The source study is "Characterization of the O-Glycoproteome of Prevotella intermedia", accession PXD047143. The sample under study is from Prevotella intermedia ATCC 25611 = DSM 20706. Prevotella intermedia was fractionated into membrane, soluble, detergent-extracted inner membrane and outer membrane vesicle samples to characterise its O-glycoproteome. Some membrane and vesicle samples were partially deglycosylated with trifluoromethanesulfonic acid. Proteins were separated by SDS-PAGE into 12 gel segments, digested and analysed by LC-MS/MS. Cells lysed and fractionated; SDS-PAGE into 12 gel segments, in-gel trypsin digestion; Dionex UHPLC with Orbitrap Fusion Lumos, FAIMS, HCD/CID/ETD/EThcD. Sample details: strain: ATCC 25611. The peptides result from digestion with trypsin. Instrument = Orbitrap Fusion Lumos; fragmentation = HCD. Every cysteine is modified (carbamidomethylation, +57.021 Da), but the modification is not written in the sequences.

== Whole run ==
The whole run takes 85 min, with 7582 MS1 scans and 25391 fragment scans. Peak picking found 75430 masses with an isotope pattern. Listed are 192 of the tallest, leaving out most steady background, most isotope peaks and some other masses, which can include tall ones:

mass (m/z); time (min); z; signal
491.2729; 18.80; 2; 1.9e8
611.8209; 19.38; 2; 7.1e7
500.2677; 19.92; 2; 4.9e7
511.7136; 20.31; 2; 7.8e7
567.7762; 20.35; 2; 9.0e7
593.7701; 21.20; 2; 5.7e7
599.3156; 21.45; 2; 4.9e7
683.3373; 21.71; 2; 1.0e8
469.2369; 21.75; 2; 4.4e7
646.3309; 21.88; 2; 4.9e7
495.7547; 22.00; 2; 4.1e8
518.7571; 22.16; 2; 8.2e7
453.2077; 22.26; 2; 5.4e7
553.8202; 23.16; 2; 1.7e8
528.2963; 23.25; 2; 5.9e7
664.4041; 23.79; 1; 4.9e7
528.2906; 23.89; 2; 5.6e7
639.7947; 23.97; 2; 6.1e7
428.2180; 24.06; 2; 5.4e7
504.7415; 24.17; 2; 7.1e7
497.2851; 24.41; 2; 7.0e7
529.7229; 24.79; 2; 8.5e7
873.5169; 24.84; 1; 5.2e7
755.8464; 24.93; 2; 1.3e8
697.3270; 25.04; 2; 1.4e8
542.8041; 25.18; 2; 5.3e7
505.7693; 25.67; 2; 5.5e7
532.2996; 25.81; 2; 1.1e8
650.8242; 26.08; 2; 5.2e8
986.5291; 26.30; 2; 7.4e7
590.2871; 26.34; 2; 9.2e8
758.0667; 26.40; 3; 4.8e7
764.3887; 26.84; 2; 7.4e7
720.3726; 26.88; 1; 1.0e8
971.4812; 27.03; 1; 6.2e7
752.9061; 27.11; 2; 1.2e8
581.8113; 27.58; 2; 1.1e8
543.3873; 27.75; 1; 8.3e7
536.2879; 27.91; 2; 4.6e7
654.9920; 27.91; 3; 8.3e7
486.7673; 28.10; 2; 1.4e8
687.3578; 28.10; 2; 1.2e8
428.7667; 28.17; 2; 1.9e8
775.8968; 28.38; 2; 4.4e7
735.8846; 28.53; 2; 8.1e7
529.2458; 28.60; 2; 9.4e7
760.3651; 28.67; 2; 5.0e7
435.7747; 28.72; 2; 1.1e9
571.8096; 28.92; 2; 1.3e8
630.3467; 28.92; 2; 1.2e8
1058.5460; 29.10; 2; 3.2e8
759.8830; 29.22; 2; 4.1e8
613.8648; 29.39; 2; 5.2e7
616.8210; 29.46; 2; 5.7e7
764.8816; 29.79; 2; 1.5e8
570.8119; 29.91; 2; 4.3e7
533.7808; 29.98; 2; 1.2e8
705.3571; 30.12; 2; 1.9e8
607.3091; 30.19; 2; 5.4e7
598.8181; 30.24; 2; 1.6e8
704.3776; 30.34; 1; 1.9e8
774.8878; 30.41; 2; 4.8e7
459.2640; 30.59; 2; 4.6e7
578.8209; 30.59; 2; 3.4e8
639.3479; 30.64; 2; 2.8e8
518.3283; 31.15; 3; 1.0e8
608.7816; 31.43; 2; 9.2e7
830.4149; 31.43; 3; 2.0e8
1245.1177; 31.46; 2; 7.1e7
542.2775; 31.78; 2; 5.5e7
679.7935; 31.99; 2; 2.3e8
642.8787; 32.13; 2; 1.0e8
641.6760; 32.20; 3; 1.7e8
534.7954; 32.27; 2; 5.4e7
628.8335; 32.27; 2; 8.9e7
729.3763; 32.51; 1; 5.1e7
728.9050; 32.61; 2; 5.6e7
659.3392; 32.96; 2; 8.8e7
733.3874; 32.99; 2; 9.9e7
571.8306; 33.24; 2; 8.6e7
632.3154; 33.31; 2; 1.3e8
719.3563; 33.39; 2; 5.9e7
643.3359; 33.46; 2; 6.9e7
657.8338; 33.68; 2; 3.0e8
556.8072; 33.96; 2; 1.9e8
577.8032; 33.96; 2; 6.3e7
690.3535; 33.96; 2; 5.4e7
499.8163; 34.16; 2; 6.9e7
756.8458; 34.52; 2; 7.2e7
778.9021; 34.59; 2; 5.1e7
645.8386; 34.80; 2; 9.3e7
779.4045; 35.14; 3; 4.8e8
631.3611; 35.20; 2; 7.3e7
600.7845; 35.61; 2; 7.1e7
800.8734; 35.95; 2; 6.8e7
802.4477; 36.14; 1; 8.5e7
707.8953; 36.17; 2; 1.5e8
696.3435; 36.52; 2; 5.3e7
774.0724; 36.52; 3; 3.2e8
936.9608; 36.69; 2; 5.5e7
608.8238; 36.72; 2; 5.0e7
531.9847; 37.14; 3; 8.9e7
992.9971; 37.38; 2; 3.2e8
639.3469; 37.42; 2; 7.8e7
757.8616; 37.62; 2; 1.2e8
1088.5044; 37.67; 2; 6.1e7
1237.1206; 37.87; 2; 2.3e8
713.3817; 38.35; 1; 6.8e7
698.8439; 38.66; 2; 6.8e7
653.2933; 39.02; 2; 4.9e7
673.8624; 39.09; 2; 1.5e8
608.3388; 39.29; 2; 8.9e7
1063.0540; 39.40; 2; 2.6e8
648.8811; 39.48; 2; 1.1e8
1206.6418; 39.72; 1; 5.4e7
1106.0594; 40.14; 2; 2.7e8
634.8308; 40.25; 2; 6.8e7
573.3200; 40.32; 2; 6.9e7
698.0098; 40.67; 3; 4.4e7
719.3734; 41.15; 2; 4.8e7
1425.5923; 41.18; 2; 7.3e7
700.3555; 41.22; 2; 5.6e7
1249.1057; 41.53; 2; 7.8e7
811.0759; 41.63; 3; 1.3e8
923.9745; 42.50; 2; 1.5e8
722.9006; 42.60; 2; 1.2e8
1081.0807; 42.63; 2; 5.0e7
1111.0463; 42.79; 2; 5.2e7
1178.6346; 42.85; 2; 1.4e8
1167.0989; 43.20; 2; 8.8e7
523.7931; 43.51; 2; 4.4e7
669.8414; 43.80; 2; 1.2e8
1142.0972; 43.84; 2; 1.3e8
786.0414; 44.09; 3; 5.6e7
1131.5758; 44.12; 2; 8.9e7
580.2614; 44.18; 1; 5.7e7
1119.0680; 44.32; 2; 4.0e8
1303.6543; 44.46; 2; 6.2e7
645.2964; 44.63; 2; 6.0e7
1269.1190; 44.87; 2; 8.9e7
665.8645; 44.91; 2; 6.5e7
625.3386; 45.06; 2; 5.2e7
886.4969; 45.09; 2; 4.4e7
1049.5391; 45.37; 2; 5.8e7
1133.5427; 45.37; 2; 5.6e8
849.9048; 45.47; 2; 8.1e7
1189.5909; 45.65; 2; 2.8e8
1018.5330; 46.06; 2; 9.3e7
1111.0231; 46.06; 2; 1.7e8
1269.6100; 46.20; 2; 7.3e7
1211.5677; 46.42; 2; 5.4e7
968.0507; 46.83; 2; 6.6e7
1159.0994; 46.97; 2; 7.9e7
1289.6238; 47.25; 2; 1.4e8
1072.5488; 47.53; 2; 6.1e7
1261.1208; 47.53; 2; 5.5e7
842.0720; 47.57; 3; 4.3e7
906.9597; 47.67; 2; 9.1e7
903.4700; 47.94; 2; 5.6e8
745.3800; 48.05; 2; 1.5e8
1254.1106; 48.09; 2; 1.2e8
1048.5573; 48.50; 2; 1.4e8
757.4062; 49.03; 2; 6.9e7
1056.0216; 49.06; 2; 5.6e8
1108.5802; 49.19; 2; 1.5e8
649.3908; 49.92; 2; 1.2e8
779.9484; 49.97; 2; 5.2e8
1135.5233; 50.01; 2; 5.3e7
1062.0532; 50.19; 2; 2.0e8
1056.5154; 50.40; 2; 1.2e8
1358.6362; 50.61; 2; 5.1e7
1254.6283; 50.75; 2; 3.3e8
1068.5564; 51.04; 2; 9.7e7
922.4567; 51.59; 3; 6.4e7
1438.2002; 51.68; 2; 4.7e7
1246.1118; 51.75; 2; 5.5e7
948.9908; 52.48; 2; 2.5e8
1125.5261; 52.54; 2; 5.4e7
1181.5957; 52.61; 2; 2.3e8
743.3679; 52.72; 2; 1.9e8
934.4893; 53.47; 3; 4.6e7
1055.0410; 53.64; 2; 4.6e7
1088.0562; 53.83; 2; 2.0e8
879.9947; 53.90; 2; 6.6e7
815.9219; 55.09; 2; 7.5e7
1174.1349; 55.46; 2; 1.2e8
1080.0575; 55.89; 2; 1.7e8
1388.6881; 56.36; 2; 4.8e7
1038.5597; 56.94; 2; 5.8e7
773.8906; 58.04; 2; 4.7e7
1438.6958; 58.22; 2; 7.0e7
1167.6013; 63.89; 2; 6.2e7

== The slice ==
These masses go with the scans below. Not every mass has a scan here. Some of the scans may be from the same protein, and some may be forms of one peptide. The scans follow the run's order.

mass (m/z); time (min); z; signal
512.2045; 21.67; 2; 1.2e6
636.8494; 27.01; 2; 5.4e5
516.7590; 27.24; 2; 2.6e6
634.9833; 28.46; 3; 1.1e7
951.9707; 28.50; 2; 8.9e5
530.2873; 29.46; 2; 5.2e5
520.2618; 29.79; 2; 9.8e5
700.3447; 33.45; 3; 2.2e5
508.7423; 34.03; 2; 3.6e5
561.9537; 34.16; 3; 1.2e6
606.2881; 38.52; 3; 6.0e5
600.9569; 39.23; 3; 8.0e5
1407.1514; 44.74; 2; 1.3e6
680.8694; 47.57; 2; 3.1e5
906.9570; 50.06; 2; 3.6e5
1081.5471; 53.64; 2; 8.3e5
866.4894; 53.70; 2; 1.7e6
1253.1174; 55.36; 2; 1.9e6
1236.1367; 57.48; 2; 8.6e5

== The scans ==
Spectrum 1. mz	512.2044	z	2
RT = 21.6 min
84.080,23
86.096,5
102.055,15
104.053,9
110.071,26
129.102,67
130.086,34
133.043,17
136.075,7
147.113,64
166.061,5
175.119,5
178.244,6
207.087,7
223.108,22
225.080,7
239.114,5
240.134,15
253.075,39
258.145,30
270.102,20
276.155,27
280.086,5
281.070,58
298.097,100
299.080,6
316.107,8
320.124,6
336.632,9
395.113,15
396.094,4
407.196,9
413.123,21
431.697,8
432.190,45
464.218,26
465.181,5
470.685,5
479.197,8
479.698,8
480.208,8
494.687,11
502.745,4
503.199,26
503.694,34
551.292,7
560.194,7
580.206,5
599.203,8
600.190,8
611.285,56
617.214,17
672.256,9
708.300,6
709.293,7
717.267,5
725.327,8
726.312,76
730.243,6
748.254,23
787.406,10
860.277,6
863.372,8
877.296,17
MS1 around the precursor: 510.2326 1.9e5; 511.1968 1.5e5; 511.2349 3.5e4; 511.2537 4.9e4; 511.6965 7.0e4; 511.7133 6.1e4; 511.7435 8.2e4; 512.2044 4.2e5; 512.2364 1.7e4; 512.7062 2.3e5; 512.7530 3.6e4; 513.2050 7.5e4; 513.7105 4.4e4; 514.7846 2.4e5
Matches: not identified

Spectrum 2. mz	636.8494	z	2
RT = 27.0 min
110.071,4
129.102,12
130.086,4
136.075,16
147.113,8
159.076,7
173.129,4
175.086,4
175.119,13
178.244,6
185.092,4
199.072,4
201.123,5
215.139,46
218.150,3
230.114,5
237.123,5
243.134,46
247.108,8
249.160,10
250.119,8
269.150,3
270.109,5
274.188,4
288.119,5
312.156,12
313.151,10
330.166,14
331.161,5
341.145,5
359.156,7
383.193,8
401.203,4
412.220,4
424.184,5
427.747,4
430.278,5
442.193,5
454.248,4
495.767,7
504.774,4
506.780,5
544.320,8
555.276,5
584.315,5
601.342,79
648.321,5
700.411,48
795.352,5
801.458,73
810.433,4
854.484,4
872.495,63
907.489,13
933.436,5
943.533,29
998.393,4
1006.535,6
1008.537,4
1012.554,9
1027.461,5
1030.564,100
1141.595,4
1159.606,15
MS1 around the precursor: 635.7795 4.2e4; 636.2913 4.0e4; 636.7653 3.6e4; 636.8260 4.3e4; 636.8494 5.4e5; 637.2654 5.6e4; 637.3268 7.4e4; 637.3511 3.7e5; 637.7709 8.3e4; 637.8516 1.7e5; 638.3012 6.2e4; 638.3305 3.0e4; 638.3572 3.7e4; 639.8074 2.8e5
Matches: {"IESAATVGNGVVR": "99%"}
Peak annotations:
110.071,4 ?
129.102,12 ?
130.086,4 ?
136.075,16 ?
147.113,8 ?
159.076,7 int SA
173.129,4 int TV-CO
175.086,4 ?
175.119,13 y1
178.244,6 ?
185.092,4 ?
199.072,4 ?
201.123,5 int TV
215.139,46 a2
218.150,3 ?
230.114,5 int SAA
237.123,5 ?
243.134,46 b2
247.108,8 ?
249.160,10 ?
250.119,8 ?
269.150,3 ?
270.109,5 int ESA-H2O
274.188,4 y2
288.119,5 int ESA
312.156,12 b3-H2O
313.151,10 ?
330.166,14 b3
331.161,5 int SAAT
341.145,5 ?
359.156,7 int ESAA
383.193,8 b4-H2O
401.203,4 b4
412.220,4 ?
424.184,5 ?
427.747,4 y9-H2O 2+
430.278,5 y4
442.193,5 ?
454.248,4 ?
495.767,7 ?
504.774,4 ?
506.780,5 y11-H2O 2+
544.320,8 y5
555.276,5 b6-H2O
584.315,5 y6-NH3
601.342,79 y6
648.321,5 ?
700.411,48 y7
795.352,5 ?
801.458,73 y8
810.433,4 ?
854.484,4 y9-H2O
872.495,63 y9
907.489,13 ?
933.436,5 ?
943.533,29 y10
998.393,4 ?
1006.535,6 ?
1008.537,4 ?
1012.554,9 y11-H2O
1027.461,5 ?
1030.564,100 y11
1141.595,4 y12-H2O
1159.606,15 y12

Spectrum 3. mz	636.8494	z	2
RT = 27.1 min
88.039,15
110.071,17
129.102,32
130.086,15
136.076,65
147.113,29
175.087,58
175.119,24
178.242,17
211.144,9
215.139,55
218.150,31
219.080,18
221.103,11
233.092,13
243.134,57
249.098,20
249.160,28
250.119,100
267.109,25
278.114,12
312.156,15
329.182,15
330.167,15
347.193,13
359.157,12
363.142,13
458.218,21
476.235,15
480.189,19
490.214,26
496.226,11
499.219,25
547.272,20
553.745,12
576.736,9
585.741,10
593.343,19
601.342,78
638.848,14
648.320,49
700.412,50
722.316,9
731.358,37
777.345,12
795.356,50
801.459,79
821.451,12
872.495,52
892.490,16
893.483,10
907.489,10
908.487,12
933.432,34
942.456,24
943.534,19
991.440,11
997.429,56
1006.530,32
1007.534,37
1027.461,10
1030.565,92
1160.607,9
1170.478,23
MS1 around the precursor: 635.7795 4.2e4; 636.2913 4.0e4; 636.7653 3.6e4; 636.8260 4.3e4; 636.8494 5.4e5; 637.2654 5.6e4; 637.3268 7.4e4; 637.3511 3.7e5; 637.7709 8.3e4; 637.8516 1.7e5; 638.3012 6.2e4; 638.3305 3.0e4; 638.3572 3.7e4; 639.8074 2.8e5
Same precursor as scan 2 and at about the same time. Recurring here: that scan's b3, y1, y6, y7, y8, y9, y10 and y11.
Matches: {"IESAATVGNGVVR": "99%"}
Peak annotations:
88.039,15 ?
110.071,17 ?
129.102,32 ?
130.086,15 ?
136.076,65 ?
147.113,29 ?
175.087,58 ?
175.119,24 y1
178.242,17 ?
211.144,9 ?
215.139,55 a2
218.150,31 ?
219.080,18 ?
221.103,11 ?
233.092,13 ?
243.134,57 b2
249.098,20 ?
249.160,28 ?
250.119,100 ?
267.109,25 ?
278.114,12 ?
312.156,15 b3-H2O
329.182,15 int ATVG
330.167,15 b3
347.193,13 ?
359.157,12 int ESAA
363.142,13 ?
458.218,21 ?
476.235,15 ?
480.189,19 ?
490.214,26 ?
496.226,11 ?
499.219,25 ?
547.272,20 ?
553.745,12 ?
576.736,9 ?
585.741,10 ?
593.343,19 ?
601.342,78 y6
638.848,14 ?
648.320,49 ?
700.412,50 y7
722.316,9 ?
731.358,37 ?
777.345,12 ?
795.356,50 ?
801.459,79 y8
821.451,12 ?
872.495,52 y9
892.490,16 ?
893.483,10 ?
907.489,10 ?
908.487,12 ?
933.432,34 ?
942.456,24 ?
943.534,19 y10
991.440,11 ?
997.429,56 ?
1006.530,32 ?
1007.534,37 ?
1027.461,10 ?
1030.565,92 y11
1160.607,9 ?
1170.478,23 ?

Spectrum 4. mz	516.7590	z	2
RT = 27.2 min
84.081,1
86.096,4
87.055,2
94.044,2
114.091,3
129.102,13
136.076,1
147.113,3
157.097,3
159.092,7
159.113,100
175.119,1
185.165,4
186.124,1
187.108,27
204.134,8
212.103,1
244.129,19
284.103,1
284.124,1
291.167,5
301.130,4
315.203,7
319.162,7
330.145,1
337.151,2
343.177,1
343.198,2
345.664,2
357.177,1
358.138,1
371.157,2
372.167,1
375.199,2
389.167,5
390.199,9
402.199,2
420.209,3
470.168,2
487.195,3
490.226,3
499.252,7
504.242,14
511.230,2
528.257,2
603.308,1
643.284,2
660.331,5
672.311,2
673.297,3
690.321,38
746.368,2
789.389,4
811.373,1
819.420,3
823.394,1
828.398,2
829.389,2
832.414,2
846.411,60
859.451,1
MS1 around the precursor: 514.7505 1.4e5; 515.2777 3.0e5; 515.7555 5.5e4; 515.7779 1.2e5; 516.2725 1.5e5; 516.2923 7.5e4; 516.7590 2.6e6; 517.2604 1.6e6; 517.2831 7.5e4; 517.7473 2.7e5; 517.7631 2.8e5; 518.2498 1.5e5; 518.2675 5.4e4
Matches: {"SVGVWNADGK": "99%"}
Peak annotations:
84.081,1 Imm-K-NH3
86.096,4 ?
87.055,2 Imm-N
94.044,2 ?
114.091,3 ?
129.102,13 y1-H2O
136.076,1 ?
147.113,3 y1
157.097,3 int VG
159.092,7 Imm-W
159.113,100 a2
175.119,1 ?
185.165,4 ?
186.124,1 y2-H2O
187.108,27 b2
204.134,8 y2
212.103,1 ?
244.129,19 b3
284.103,1 ?
284.124,1 ?
291.167,5 ?
301.130,4 int WN
315.203,7 a4
319.162,7 y3
330.145,1 ?
337.151,2 y6-NH3 2+
343.177,1 int GVW
343.198,2 b4
345.664,2 y6 2+
357.177,1 ?
358.138,1 int NADG
371.157,2 ?
372.167,1 int WNA
375.199,2 ?
389.167,5 ?
390.199,9 y4
402.199,2 ?
420.209,3 ?
470.168,2 ?
487.195,3 int WNAD
490.226,3 ?
499.252,7 ?
504.242,14 y5
511.230,2 ?
528.257,2 ?
603.308,1 ?
643.284,2 ?
660.331,5 ?
672.311,2 y6-H2O
673.297,3 y6-NH3
690.321,38 y6
746.368,2 ?
789.389,4 y7
811.373,1 b8-H2O
819.420,3 ?
823.394,1 ?
828.398,2 y8-H2O
829.389,2 b8
832.414,2 ?
846.411,60 y8
859.451,1 ?

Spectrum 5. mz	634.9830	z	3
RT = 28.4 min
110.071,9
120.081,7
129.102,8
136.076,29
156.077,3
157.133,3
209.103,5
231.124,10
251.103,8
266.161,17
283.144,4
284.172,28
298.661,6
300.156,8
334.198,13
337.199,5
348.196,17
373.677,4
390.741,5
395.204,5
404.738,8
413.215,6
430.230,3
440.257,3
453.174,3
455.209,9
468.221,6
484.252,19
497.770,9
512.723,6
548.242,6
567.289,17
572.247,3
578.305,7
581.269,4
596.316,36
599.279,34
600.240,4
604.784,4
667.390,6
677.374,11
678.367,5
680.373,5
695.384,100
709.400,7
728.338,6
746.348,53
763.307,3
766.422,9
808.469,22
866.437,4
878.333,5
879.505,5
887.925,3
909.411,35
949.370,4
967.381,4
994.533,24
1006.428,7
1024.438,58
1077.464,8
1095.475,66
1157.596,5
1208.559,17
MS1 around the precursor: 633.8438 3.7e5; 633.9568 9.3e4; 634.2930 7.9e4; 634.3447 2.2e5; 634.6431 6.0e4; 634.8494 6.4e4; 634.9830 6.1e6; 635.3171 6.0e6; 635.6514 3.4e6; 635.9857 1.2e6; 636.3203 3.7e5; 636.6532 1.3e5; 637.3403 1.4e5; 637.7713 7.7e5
Matches: {"KHASTAVIADYFDAEHK": "99%"}
Peak annotations:
110.071,9 Imm-H
120.081,7 Imm-F
129.102,8 y1-H2O
136.076,29 Imm-Y
156.077,3 ?
157.133,3 ?
209.103,5 int HA
231.124,10 ?
251.103,8 ?
266.161,17 b2
283.144,4 ?
284.172,28 y2
298.661,6 b6 2+
300.156,8 int IAD
334.198,13 ?
337.199,5 b3
348.196,17 b7 2+
373.677,4 y6 2+
390.741,5 ?
395.204,5 y3-H2O
404.738,8 b8 2+
413.215,6 y3
430.230,3 ?
440.257,3 b9 2+
453.174,3 int DAEH
455.209,9 y7 2+
468.221,6 ?
484.252,19 y4
497.770,9 b10 2+
512.723,6 y8 2+
548.242,6 y9 2+
567.289,17 ?
572.247,3 ?
578.305,7 b6-H2O
581.269,4 y5-H2O
596.316,36 b6
599.279,34 y5
600.240,4 ?
604.784,4 y10 2+
667.390,6 a7
677.374,11 b7-H2O
678.367,5 ?
680.373,5 ?
695.384,100 b7
709.400,7 ?
728.338,6 y6-H2O
746.348,53 y6
763.307,3 ?
766.422,9 ?
808.469,22 b8
866.437,4 ?
878.333,5 ?
879.505,5 b9
887.925,3 y16 2+
909.411,35 y7
949.370,4 ?
967.381,4 ?
994.533,24 b10
1006.428,7 y8-H2O
1024.438,58 y8
1077.464,8 y9-H2O
1095.475,66 y9
1157.596,5 b11
1208.559,17 y10

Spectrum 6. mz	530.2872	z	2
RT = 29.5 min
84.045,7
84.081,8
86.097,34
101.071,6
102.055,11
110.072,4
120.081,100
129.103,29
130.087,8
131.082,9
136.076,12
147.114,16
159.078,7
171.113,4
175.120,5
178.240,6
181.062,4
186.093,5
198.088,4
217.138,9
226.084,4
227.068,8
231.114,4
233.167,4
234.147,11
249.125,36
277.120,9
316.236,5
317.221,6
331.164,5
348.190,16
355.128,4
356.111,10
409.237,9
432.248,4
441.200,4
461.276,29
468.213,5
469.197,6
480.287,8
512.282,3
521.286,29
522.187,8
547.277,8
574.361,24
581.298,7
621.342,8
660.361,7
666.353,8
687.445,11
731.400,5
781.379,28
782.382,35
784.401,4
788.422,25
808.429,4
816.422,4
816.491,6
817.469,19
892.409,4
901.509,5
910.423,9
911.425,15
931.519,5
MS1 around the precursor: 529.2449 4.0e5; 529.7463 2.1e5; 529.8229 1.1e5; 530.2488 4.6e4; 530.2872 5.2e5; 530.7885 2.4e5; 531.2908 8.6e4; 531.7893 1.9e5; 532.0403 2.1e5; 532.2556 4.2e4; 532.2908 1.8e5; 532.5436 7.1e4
Matches: {"QDELLLNSK": "99%"}
Peak annotations:
84.045,7 Imm-E-H2O
84.081,8 Imm-K-NH3
86.097,34 Imm-L/I
101.071,6 a1
102.055,11 Imm-E
110.072,4 ?
120.081,100 ?
129.103,29 y1-H2O
130.087,8 y1-NH3
131.082,9 ?
136.076,12 ?
147.114,16 y1
159.078,7 ?
171.113,4 ?
175.120,5 ?
178.240,6 ?
181.062,4 ?
186.093,5 ?
198.088,4 ?
217.138,9 ?
226.084,4 b2-H2O
227.068,8 b2-NH3
231.114,4 ?
233.167,4 ?
234.147,11 y2
249.125,36 ?
277.120,9 ?
316.236,5 ?
317.221,6 ?
331.164,5 y3-NH3
348.190,16 y3
355.128,4 b3-H2O
356.111,10 b3-NH3
409.237,9 ?
432.248,4 ?
441.200,4 ?
461.276,29 y4
468.213,5 b4-H2O
469.197,6 b4-NH3
480.287,8 ?
512.282,3 ?
521.286,29 precursor-H2O 2+
522.187,8 ?
547.277,8 ?
574.361,24 y5
581.298,7 b5-H2O
621.342,8 ?
660.361,7 ?
666.353,8 ?
687.445,11 y6
731.400,5 ?
781.379,28 ?
782.382,35 ?
784.401,4 ?
788.422,25 ?
808.429,4 b7-H2O
816.422,4 ?
816.491,6 y7
817.469,19 ?
892.409,4 ?
901.509,5 ?
910.423,9 ?
911.425,15 ?
931.519,5 y8
Probable second peptide in the scan: FEDGEYGIK, 2+, precursor 529.25. Ions: b2 277.120 | y3 317.221 | y4 480.287 | y6 666.353 | y7 781.379 | y8 910.423

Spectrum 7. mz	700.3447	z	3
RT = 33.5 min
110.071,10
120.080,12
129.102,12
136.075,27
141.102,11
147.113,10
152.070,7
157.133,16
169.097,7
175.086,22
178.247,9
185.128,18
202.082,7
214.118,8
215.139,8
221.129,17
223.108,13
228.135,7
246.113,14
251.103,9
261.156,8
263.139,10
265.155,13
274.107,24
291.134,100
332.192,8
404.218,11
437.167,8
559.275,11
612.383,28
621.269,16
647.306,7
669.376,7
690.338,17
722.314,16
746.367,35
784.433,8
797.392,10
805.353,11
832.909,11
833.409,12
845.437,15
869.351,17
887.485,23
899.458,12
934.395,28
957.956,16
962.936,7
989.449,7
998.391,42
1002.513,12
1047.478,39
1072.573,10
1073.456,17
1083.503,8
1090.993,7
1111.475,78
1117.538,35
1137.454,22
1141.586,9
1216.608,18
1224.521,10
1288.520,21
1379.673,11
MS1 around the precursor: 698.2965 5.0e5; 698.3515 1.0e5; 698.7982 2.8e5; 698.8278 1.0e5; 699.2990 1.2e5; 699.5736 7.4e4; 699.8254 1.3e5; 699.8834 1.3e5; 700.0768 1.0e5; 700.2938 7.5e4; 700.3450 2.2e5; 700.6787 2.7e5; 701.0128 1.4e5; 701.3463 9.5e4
Matches: {"LASYADVYVN(deam)DAFGTAHRK": "99%"}
Peak annotations:
110.071,10 Imm-H
120.080,12 Imm-F
129.102,12 y1-H2O
136.075,27 Imm-Y
141.102,11 ?
147.113,10 y1
152.070,7 ?
157.133,16 a2
169.097,7 ?
175.086,22 ?
178.247,9 ?
185.128,18 b2
202.082,7 ?
214.118,8 ?
215.139,8 ?
221.129,17 ?
223.108,13 ?
228.135,7 ?
246.113,14 ?
251.103,9 ?
261.156,8 ?
263.139,10 ?
265.155,13 ?
274.107,24 ?
291.134,100 ?
332.192,8 ?
404.218,11 ?
437.167,8 int SYAD
559.275,11 y10 2+
612.383,28 ?
621.269,16 ?
647.306,7 ?
669.376,7 y6
690.338,17 y12 2+
722.314,16 ?
746.367,35 ?
784.433,8 ?
797.392,10 y14 2+
805.353,11 ?
832.909,11 y15 2+
833.409,12 y15 2+ isotope
845.437,15 ?
869.351,17 ?
887.485,23 y8
899.458,12 ?
934.395,28 ?
957.956,16 y17 2+
962.936,7 ?
989.449,7 ?
998.391,42 ?
1002.513,12 y9
1047.478,39 ?
1072.573,10 ?
1073.456,17 ?
1083.503,8 ?
1090.993,7 ?
1111.475,78 ?
1117.538,35 y10
1137.454,22 ?
1141.586,9 ?
1216.608,18 y11
1224.521,10 ?
1288.520,21 ?
1379.673,11 y12

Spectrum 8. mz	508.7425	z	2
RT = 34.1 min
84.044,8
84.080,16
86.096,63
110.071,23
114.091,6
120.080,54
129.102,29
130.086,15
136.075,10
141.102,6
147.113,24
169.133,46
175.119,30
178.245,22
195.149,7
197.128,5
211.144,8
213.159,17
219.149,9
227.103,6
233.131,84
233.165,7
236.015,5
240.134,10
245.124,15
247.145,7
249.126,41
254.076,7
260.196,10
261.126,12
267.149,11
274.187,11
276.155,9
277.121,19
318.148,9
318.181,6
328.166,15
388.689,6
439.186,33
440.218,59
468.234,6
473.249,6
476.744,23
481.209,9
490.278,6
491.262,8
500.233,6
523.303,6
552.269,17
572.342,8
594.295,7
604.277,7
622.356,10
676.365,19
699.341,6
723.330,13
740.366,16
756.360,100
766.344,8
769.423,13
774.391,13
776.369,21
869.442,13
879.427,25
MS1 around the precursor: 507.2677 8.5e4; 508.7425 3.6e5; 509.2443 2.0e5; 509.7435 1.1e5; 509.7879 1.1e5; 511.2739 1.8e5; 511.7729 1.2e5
Matches: {"M(ox)LGYLM(ox)EK": "99%"}
Peak annotations:
84.044,8 Imm-E-H2O
84.080,16 Imm-K-NH3
86.096,63 Imm-L/I
110.071,23 ?
114.091,6 ?
120.080,54 ?
129.102,29 y1-H2O
130.086,15 y1-NH3
136.075,10 Imm-Y
141.102,6 ?
147.113,24 y1
169.133,46 ?
175.119,30 ?
178.245,22 ?
195.149,7 ?
197.128,5 b2-CH4SO
211.144,8 ?
213.159,17 ?
219.149,9 ?
227.103,6 ?
233.131,84 a2
233.165,7 ?
236.015,5 ?
240.134,10 ?
245.124,15 ?
247.145,7 ?
249.126,41 ?
254.076,7 ?
260.196,10 ?
261.126,12 b2
267.149,11 ?
274.187,11 ?
276.155,9 y2
277.121,19 ?
318.148,9 b3
318.181,6 ?
328.166,15 ?
388.689,6 ?
439.186,33 ?
440.218,59 ?
468.234,6 ?
473.249,6 ?
476.744,23 precursor-CH4SO 2+
481.209,9 b4
490.278,6 ?
491.262,8 ?
500.233,6 precursor-NH3 2+
523.303,6 ?
552.269,17 ?
572.342,8 ?
594.295,7 b5
604.277,7 ?
622.356,10 ?
676.365,19 ?
699.341,6 y5
723.330,13 ?
740.366,16 ?
756.360,100 y6
766.344,8 ?
769.423,13 ?
774.391,13 ?
776.369,21 ?
869.442,13 y7
879.427,25 ?

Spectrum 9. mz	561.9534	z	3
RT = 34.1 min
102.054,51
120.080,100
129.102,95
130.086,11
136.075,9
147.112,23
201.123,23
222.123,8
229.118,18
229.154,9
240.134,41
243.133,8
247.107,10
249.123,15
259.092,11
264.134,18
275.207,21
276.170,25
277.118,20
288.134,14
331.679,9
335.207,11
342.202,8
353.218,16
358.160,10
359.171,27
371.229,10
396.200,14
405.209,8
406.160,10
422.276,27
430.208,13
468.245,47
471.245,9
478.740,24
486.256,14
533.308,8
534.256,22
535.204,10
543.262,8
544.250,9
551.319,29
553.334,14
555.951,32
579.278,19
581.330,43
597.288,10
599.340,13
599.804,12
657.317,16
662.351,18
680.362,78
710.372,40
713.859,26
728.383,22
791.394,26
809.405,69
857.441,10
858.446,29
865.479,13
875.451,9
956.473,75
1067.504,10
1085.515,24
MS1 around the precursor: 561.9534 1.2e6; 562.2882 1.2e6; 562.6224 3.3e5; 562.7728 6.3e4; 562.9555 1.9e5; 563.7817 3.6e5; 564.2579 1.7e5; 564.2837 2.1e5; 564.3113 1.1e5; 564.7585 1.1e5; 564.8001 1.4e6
Matches: {"EKLDIEFEEEFKK": "99%"}
Peak annotations:
102.054,51 a1
120.080,100 Imm-F
129.102,95 y1-H2O
130.086,11 y1-NH3
136.075,9 ?
147.112,23 y1
201.123,23 int LD-CO
222.123,8 ?
229.118,18 int LD
229.154,9 ?
240.134,41 b2-H2O
243.133,8 int IE
247.107,10 ?
249.123,15 int EF-CO
259.092,11 int EE
264.134,18 ?
275.207,21 y2
276.170,25 int FK
277.118,20 int EF
288.134,14 ?
331.679,9 y5-H2O 2+
335.207,11 ?
342.202,8 int LDI
353.218,16 b3-H2O
358.160,10 int DIE
359.171,27 ?
371.229,10 b3
396.200,14 y6-H2O 2+
405.209,8 y6 2+
406.160,10 int EFE
422.276,27 y3
430.208,13 ?
468.245,47 b4-H2O
471.245,9 int LDIE
478.740,24 y7 2+
486.256,14 b4
533.308,8 y4-H2O
534.256,22 y8-H2O 2+
535.204,10 int EFEE
543.262,8 y8 2+
544.250,9 ?
551.319,29 y4
553.334,14 ?
555.951,32 precursor-H2O 3+
579.278,19 ?
581.330,43 b5-H2O
597.288,10 ?
599.340,13 b5
599.804,12 y9 2+
657.317,16 y10 2+
662.351,18 y5-H2O
680.362,78 y5
710.372,40 b6-H2O
713.859,26 y11 2+
728.383,22 b6
791.394,26 y6-H2O
809.405,69 y6
857.441,10 b7-H2O
858.446,29 ?
865.479,13 ?
875.451,9 b7
956.473,75 y7
1067.504,10 y8-H2O
1085.515,24 y8

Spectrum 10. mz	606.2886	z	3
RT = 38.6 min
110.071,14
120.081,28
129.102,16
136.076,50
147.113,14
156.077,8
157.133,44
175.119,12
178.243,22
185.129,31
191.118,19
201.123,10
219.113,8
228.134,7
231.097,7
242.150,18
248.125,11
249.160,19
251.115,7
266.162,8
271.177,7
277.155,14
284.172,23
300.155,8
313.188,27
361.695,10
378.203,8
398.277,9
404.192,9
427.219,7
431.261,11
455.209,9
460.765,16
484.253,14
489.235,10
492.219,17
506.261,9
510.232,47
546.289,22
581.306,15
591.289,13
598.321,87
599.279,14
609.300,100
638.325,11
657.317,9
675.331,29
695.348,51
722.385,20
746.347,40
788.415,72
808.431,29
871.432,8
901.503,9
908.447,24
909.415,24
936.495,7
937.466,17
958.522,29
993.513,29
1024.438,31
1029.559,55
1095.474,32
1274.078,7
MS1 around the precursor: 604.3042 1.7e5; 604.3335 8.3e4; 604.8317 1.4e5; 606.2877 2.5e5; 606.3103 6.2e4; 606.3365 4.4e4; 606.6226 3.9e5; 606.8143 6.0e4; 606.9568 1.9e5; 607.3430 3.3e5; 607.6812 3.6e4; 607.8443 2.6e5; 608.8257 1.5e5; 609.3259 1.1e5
Against scan 5, this peptide measures about 86.08 Da lighter. The peaks in common include that scan's y2, y4, y5, y6, y7, y7 2+, y8 and y9. Moved by the same mass, divided by the ion's charge: that scan's b3 to 251.115 (b2 here), b6 to 510.232 (b5 here), b7 to 609.300 (b6 here), b8 to 722.385 (b7 here), b8 2+ to 361.695 (b7 2+ here).
Matches: {"(ac)-HASTAVIADYFDAEHK": "70%", "something else": "30%"}
Peak annotations:
110.071,14 Imm-H
120.081,28 Imm-F
129.102,16 y1-H2O
136.076,50 Imm-Y
147.113,14 y1
156.077,8 ?
157.133,44 ?
175.119,12 ?
178.243,22 ?
185.129,31 ?
191.118,19 ?
201.123,10 ?
219.113,8 ?
228.134,7 ?
231.097,7 ?
242.150,18 ?
248.125,11 ?
249.160,19 ?
251.115,7 b2
266.162,8 y2-H2O
271.177,7 ?
277.155,14 ?
284.172,23 y2
300.155,8 int IAD
313.188,27 ?
361.695,10 b7 2+
378.203,8 ?
398.277,9 ?
404.192,9 ?
427.219,7 ?
431.261,11 ?
455.209,9 y7 2+
460.765,16 ?
484.253,14 y4
489.235,10 ?
492.219,17 b5-H2O
506.261,9 ?
510.232,47 b5
546.289,22 ?
581.306,15 a6
591.289,13 b6-H2O
598.321,87 ?
599.279,14 y5
609.300,100 b6
638.325,11 ?
657.317,9 ?
675.331,29 ?
695.348,51 ?
722.385,20 b7
746.347,40 y6
788.415,72 ?
808.431,29 ?
871.432,8 ?
901.503,9 ?
908.447,24 b9
909.415,24 y7
936.495,7 ?
937.466,17 ?
958.522,29 ?
993.513,29 ?
1024.438,31 y8
1029.559,55 ?
1095.474,32 y9
1274.078,7 ?

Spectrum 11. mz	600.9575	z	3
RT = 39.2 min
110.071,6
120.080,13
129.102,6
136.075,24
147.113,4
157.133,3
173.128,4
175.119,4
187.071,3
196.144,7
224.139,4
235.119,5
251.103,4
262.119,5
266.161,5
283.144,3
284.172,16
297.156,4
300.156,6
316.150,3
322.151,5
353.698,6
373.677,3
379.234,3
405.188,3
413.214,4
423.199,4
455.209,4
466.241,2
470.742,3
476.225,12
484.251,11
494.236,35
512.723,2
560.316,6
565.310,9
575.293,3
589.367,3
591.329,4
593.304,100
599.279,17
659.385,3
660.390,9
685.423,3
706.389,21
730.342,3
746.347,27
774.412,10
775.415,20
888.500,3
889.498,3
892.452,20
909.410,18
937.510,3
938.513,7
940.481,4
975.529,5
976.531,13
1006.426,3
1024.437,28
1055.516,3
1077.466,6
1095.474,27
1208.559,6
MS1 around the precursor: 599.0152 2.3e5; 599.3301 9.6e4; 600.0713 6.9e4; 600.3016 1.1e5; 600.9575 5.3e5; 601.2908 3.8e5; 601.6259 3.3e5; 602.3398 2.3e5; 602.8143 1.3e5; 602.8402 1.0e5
Compared with scan 5, this peptide measures about 102.08 Da lighter. Shared peaks include that scan's y6, y6 2+, y7, y7 2+, y8, y8 2+, y9 and y10. Moved by the same mass, divided by the ion's charge: scan 5's b3 to 235.119 (b2 here), b6 to 494.236 (b5 here), b7 to 593.304 (b6 here), b7 2+ to 297.156 (b6 2+ here), b8 to 706.389 (b7 here).
Matches: {"(+26)-HASTAVIADYFDAEHK": "90%"}
Peak annotations:
110.071,6 Imm-H
120.080,13 Imm-F
129.102,6 y1-H2O
136.075,24 Imm-Y
147.113,4 y1
157.133,3 ?
173.128,4 ?
175.119,4 ?
187.071,3 int AD
196.144,7 ?
224.139,4 ?
235.119,5 b2
251.103,4 ?
262.119,5 ?
266.161,5 y2-H2O
283.144,3 ?
284.172,16 y2
297.156,4 b6 2+
300.156,6 int IAD
316.150,3 ?
322.151,5 b3
353.698,6 b7 2+
373.677,3 y6 2+
379.234,3 ?
405.188,3 b4-H2O
413.214,4 y3
423.199,4 b4
455.209,4 y7 2+
466.241,2 y4-H2O
470.742,3 ?
476.225,12 b5-H2O
484.251,11 y4
494.236,35 b5
512.723,2 y8 2+
560.316,6 ?
565.310,9 a6
575.293,3 b6-H2O
589.367,3 ?
591.329,4 ?
593.304,100 b6
599.279,17 y5
659.385,3 ?
660.390,9 ?
685.423,3 ?
706.389,21 b7
730.342,3 ?
746.347,27 y6
774.412,10 ?
775.415,20 ?
888.500,3 ?
889.498,3 ?
892.452,20 b9
909.410,18 y7
937.510,3 ?
938.513,7 ?
940.481,4 ?
975.529,5 ?
976.531,13 ?
1006.426,3 y8-H2O
1024.437,28 y8
1055.516,3 b10
1077.466,6 y9-H2O
1095.474,27 y9
1208.559,6 y10

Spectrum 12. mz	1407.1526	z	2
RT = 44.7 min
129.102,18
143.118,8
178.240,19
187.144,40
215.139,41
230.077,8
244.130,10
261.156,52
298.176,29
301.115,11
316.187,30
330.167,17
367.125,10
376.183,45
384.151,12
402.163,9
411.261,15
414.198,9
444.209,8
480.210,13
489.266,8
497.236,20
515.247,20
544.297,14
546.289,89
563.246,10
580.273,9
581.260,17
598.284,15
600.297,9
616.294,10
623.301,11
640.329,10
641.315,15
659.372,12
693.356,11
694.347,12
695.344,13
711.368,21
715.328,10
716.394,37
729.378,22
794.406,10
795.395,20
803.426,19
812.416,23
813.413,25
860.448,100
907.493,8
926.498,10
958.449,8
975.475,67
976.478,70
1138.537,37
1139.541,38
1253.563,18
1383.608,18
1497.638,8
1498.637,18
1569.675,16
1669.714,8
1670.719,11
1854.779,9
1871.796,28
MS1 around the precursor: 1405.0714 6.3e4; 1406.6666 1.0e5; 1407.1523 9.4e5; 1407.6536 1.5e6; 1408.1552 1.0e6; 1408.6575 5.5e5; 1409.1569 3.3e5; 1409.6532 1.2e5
Matches: {"TLTLDNATISNTADEDYN(deam)GSGIGIDNK": "99%"}
Peak annotations:
129.102,18 y1-H2O
143.118,8 ?
178.240,19 ?
187.144,40 a2
215.139,41 b2
230.077,8 int DN
244.130,10 y2-NH3
261.156,52 y2
298.176,29 b3-H2O
301.115,11 int DNA
316.187,30 b3
330.167,17 int TLD
367.125,10 ?
376.183,45 y3
384.151,12 ?
402.163,9 int DNAT
411.261,15 b4-H2O
414.198,9 int LDNA
444.209,8 int TLDN
480.210,13 ?
489.266,8 y4
497.236,20 ?
515.247,20 ?
544.297,14 b5
546.289,89 y5
563.246,10 ?
580.273,9 ?
581.260,17 ?
598.284,15 ?
600.297,9 ?
616.294,10 ?
623.301,11 ?
640.329,10 b6-H2O
641.315,15 b6-NH3
659.372,12 y6
693.356,11 ?
694.347,12 ?
695.344,13 ?
711.368,21 b7-H2O
715.328,10 ?
716.394,37 y7
729.378,22 b7
794.406,10 ?
795.395,20 ?
803.426,19 y8
812.416,23 b8-H2O
813.413,25 ?
860.448,100 y9
907.493,8 ?
926.498,10 ?
958.449,8 y10-NH3
975.475,67 y10
976.478,70 y10 isotope
1138.537,37 y11
1139.541,38 y11 isotope
1253.563,18 y12
1383.608,18 ?
1497.638,8 y14
1498.637,18 ?
1569.675,16 ?
1669.714,8 y16
1670.719,11 y16 isotope
1854.779,9 ?
1871.796,28 ?

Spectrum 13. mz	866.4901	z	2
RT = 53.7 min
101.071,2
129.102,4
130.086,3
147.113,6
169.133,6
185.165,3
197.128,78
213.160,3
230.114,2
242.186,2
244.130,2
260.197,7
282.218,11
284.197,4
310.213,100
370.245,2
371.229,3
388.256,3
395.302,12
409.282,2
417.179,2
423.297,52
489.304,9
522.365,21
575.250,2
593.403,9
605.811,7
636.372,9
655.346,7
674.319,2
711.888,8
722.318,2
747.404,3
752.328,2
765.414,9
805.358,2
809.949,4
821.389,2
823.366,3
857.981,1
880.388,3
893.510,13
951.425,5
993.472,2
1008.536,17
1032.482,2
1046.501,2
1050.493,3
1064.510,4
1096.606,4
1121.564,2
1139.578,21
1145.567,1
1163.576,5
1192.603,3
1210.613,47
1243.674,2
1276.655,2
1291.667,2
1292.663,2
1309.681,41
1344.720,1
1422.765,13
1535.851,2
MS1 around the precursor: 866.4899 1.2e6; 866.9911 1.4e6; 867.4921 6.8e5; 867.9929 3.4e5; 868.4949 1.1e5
Matches: unknown

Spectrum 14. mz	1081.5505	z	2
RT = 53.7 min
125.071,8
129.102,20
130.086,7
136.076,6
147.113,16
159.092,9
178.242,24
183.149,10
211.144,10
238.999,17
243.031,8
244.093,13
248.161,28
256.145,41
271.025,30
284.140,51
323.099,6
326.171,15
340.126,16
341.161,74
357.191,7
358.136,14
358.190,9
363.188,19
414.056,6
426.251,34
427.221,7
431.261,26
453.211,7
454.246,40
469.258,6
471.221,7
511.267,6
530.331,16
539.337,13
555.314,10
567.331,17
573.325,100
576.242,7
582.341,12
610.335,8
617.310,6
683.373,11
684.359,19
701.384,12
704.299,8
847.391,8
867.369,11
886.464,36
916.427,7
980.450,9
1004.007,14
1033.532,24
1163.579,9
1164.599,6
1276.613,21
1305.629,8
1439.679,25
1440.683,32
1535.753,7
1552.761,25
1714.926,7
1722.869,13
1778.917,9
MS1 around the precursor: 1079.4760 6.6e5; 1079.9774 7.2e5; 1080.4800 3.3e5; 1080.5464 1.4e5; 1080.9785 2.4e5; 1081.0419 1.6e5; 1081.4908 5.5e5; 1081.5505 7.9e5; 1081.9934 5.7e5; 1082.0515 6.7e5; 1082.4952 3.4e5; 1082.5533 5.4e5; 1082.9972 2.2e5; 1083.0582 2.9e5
Matches: {"GVPWGILYNEFGQQPLDTK": "99%"}
Peak annotations:
125.071,8 ?
129.102,20 a2
130.086,7 y1-NH3
136.076,6 Imm-Y
147.113,16 y1
159.092,9 Imm-W
178.242,24 ?
183.149,10 ?
211.144,10 ?
238.999,17 ?
243.031,8 ?
244.093,13 ?
248.161,28 y2
256.145,41 ?
271.025,30 ?
284.140,51 ?
323.099,6 ?
326.171,15 int PLD
340.126,16 ?
341.161,74 int PWG
357.191,7 int WGI
358.136,14 ?
358.190,9 ?
363.188,19 y3
414.056,6 ?
426.251,34 ?
427.221,7 int PLDT
431.261,26 ?
453.211,7 ?
454.246,40 int PWGI
469.258,6 ?
471.221,7 ?
511.267,6 ?
530.331,16 ?
539.337,13 ?
555.314,10 y5-H2O
567.331,17 int PWGIL
573.325,100 y5
576.242,7 ?
582.341,12 a6
610.335,8 b6
617.310,6 ?
683.373,11 y6-H2O
684.359,19 y6-NH3
701.384,12 y6
704.299,8 ?
847.391,8 ?
867.369,11 ?
886.464,36 y8
916.427,7 ?
980.450,9 ?
1004.007,14 ?
1033.532,24 y9
1163.579,9 ?
1164.599,6 ?
1276.613,21 ?
1305.629,8 ?
1439.679,25 y12
1440.683,32 y12 isotope
1535.753,7 ?
1552.761,25 y13
1714.926,7 ?
1722.869,13 y15
1778.917,9 ?

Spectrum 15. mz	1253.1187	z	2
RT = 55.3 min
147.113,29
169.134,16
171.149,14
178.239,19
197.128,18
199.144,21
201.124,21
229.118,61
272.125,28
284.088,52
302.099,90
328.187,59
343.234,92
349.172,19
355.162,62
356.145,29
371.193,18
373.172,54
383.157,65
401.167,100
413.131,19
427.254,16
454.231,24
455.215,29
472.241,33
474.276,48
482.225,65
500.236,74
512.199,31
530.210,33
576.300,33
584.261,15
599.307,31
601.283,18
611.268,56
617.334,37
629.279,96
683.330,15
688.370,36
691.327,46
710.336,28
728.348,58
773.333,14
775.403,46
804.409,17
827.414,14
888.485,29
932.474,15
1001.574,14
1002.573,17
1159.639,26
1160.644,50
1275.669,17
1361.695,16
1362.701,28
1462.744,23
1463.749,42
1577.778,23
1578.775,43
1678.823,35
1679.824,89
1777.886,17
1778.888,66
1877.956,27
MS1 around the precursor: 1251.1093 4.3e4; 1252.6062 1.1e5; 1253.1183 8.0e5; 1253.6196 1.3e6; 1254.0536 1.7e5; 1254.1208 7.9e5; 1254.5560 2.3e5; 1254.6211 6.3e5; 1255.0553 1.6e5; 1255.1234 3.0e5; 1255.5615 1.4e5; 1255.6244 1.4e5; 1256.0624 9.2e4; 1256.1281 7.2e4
Matches: unassigned

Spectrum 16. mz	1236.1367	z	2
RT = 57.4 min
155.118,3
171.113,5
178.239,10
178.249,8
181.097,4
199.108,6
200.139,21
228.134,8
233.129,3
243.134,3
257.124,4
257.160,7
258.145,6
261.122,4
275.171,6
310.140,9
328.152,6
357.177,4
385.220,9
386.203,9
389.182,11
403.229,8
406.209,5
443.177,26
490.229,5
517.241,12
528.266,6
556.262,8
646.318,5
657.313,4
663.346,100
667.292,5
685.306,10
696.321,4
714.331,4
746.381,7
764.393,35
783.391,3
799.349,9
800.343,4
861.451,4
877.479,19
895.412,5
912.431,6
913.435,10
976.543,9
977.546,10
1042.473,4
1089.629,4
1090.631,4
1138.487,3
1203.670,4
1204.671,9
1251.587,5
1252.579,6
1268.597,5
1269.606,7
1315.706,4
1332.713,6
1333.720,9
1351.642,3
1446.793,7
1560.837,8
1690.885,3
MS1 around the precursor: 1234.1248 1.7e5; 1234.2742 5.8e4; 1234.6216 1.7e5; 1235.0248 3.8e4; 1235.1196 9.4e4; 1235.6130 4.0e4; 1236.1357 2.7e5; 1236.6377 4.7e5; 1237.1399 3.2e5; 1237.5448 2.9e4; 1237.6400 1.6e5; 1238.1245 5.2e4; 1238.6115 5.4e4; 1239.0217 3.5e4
Matches: {"NIPTEDLENLENLVLTPYQQK": "99%"}
Peak annotations:
155.118,3 ?
171.113,5 int PT-CO
178.239,10 ?
178.249,8 ?
181.097,4 int PT-H2O
199.108,6 int PT
200.139,21 a2
228.134,8 b2
233.129,3 int PY-CO
243.134,3 int LE
257.124,4 int QQ
257.160,7 y2-H2O
258.145,6 y2-NH3
261.122,4 int PY
275.171,6 y2
310.140,9 int PTE-H2O
328.152,6 int PTE
357.177,4 int LEN
385.220,9 y3-H2O
386.203,9 y3-NH3
389.182,11 int PYQ
403.229,8 y3
406.209,5 ?
443.177,26 int PTED
490.229,5 int TPYQ
517.241,12 int PYQQ
528.266,6 ?
556.262,8 int PTEDL
646.318,5 y5-NH3
657.313,4 ?
663.346,100 y5
667.292,5 ?
685.306,10 int PTEDLE
696.321,4 ?
714.331,4 ?
746.381,7 y6-H2O
764.393,35 y6
783.391,3 b7
799.349,9 ?
800.343,4 ?
861.451,4 ?
877.479,19 y7
895.412,5 ?
912.431,6 b8
913.435,10 ?
976.543,9 y8
977.546,10 y8 isotope
1042.473,4 ?
1089.629,4 y9
1090.631,4 y9 isotope
1138.487,3 ?
1203.670,4 y10
1204.671,9 ?
1251.587,5 ?
1252.579,6 ?
1268.597,5 b11
1269.606,7 b11 isotope
1315.706,4 ?
1332.713,6 y11
1333.720,9 y11 isotope
1351.642,3 ?
1446.793,7 ?
1560.837,8 ?
1690.885,3 ?

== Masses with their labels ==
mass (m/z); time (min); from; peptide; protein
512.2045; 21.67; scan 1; not assigned; -
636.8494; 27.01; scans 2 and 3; IESAATVGNGVVR; DUF4301 domain-containing protein (A0A2M8TKP1)
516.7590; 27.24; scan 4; SVGVWNADGK; 50S ribosomal protein L7/L12 (A0AAJ3RRX4)
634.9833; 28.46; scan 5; KHASTAVIADYFDAEHK; pgk
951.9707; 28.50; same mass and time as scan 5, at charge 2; KHASTAVIADYFDAEHK; pgk
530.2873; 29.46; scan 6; QDELLLNSK; DUF4301 domain-containing protein (A0A2M8TKP1)
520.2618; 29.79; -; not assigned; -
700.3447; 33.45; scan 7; LASYADVYVN(deam)DAFGTAHRK; pgk
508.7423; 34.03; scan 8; M(ox)LGYLM(ox)EK; pgk
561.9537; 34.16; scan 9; EKLDIEFEEEFKK; Uridine phosphorylase (A0A0H5B6V0)
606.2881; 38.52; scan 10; (ac)-HASTAVIADYFDAEHK (uncertain); pgk, if the peptide is right
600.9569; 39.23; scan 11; (+26)-HASTAVIADYFDAEHK; pgk
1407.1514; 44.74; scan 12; TLTLDNATISNTADEDYN(deam)GSGIGIDNK; 50S ribosomal protein L7/L12 (A0AAJ3RRX4)
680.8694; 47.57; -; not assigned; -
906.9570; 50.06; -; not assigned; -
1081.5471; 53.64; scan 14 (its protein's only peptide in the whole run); GVPWGILYNEFGQQPLDTK; HNH endonuclease (A0A2M8M951) (rests on one peptide)
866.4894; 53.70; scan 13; not assigned; -
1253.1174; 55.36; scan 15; not assigned; -
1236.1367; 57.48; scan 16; NIPTEDLENLENLVLTPYQQK; Uncharacterized protein (A0A2A6EH55)

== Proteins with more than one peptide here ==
- Scans 2, 3 and 6: 2 peptides of DUF4301 domain-containing protein (CTM59_10310, A0A2M8TKP1). These scans cover residues 5-13 and 36-48 of its 505 residues.
- Scans 4 and 12: 2 peptides of 50S ribosomal protein L7/L12 (CTM53_02745, A0AAJ3RRX4). These scans cover residues 62-88 and 107-116 of its 295 residues.
- Scans 5, 7, 8 and 11: 4 peptides of Phosphoglycerate kinase (pgk, A0A2D3L615). These scans cover residues 151-193 of its 416 residues. Scan 10 may belong here too.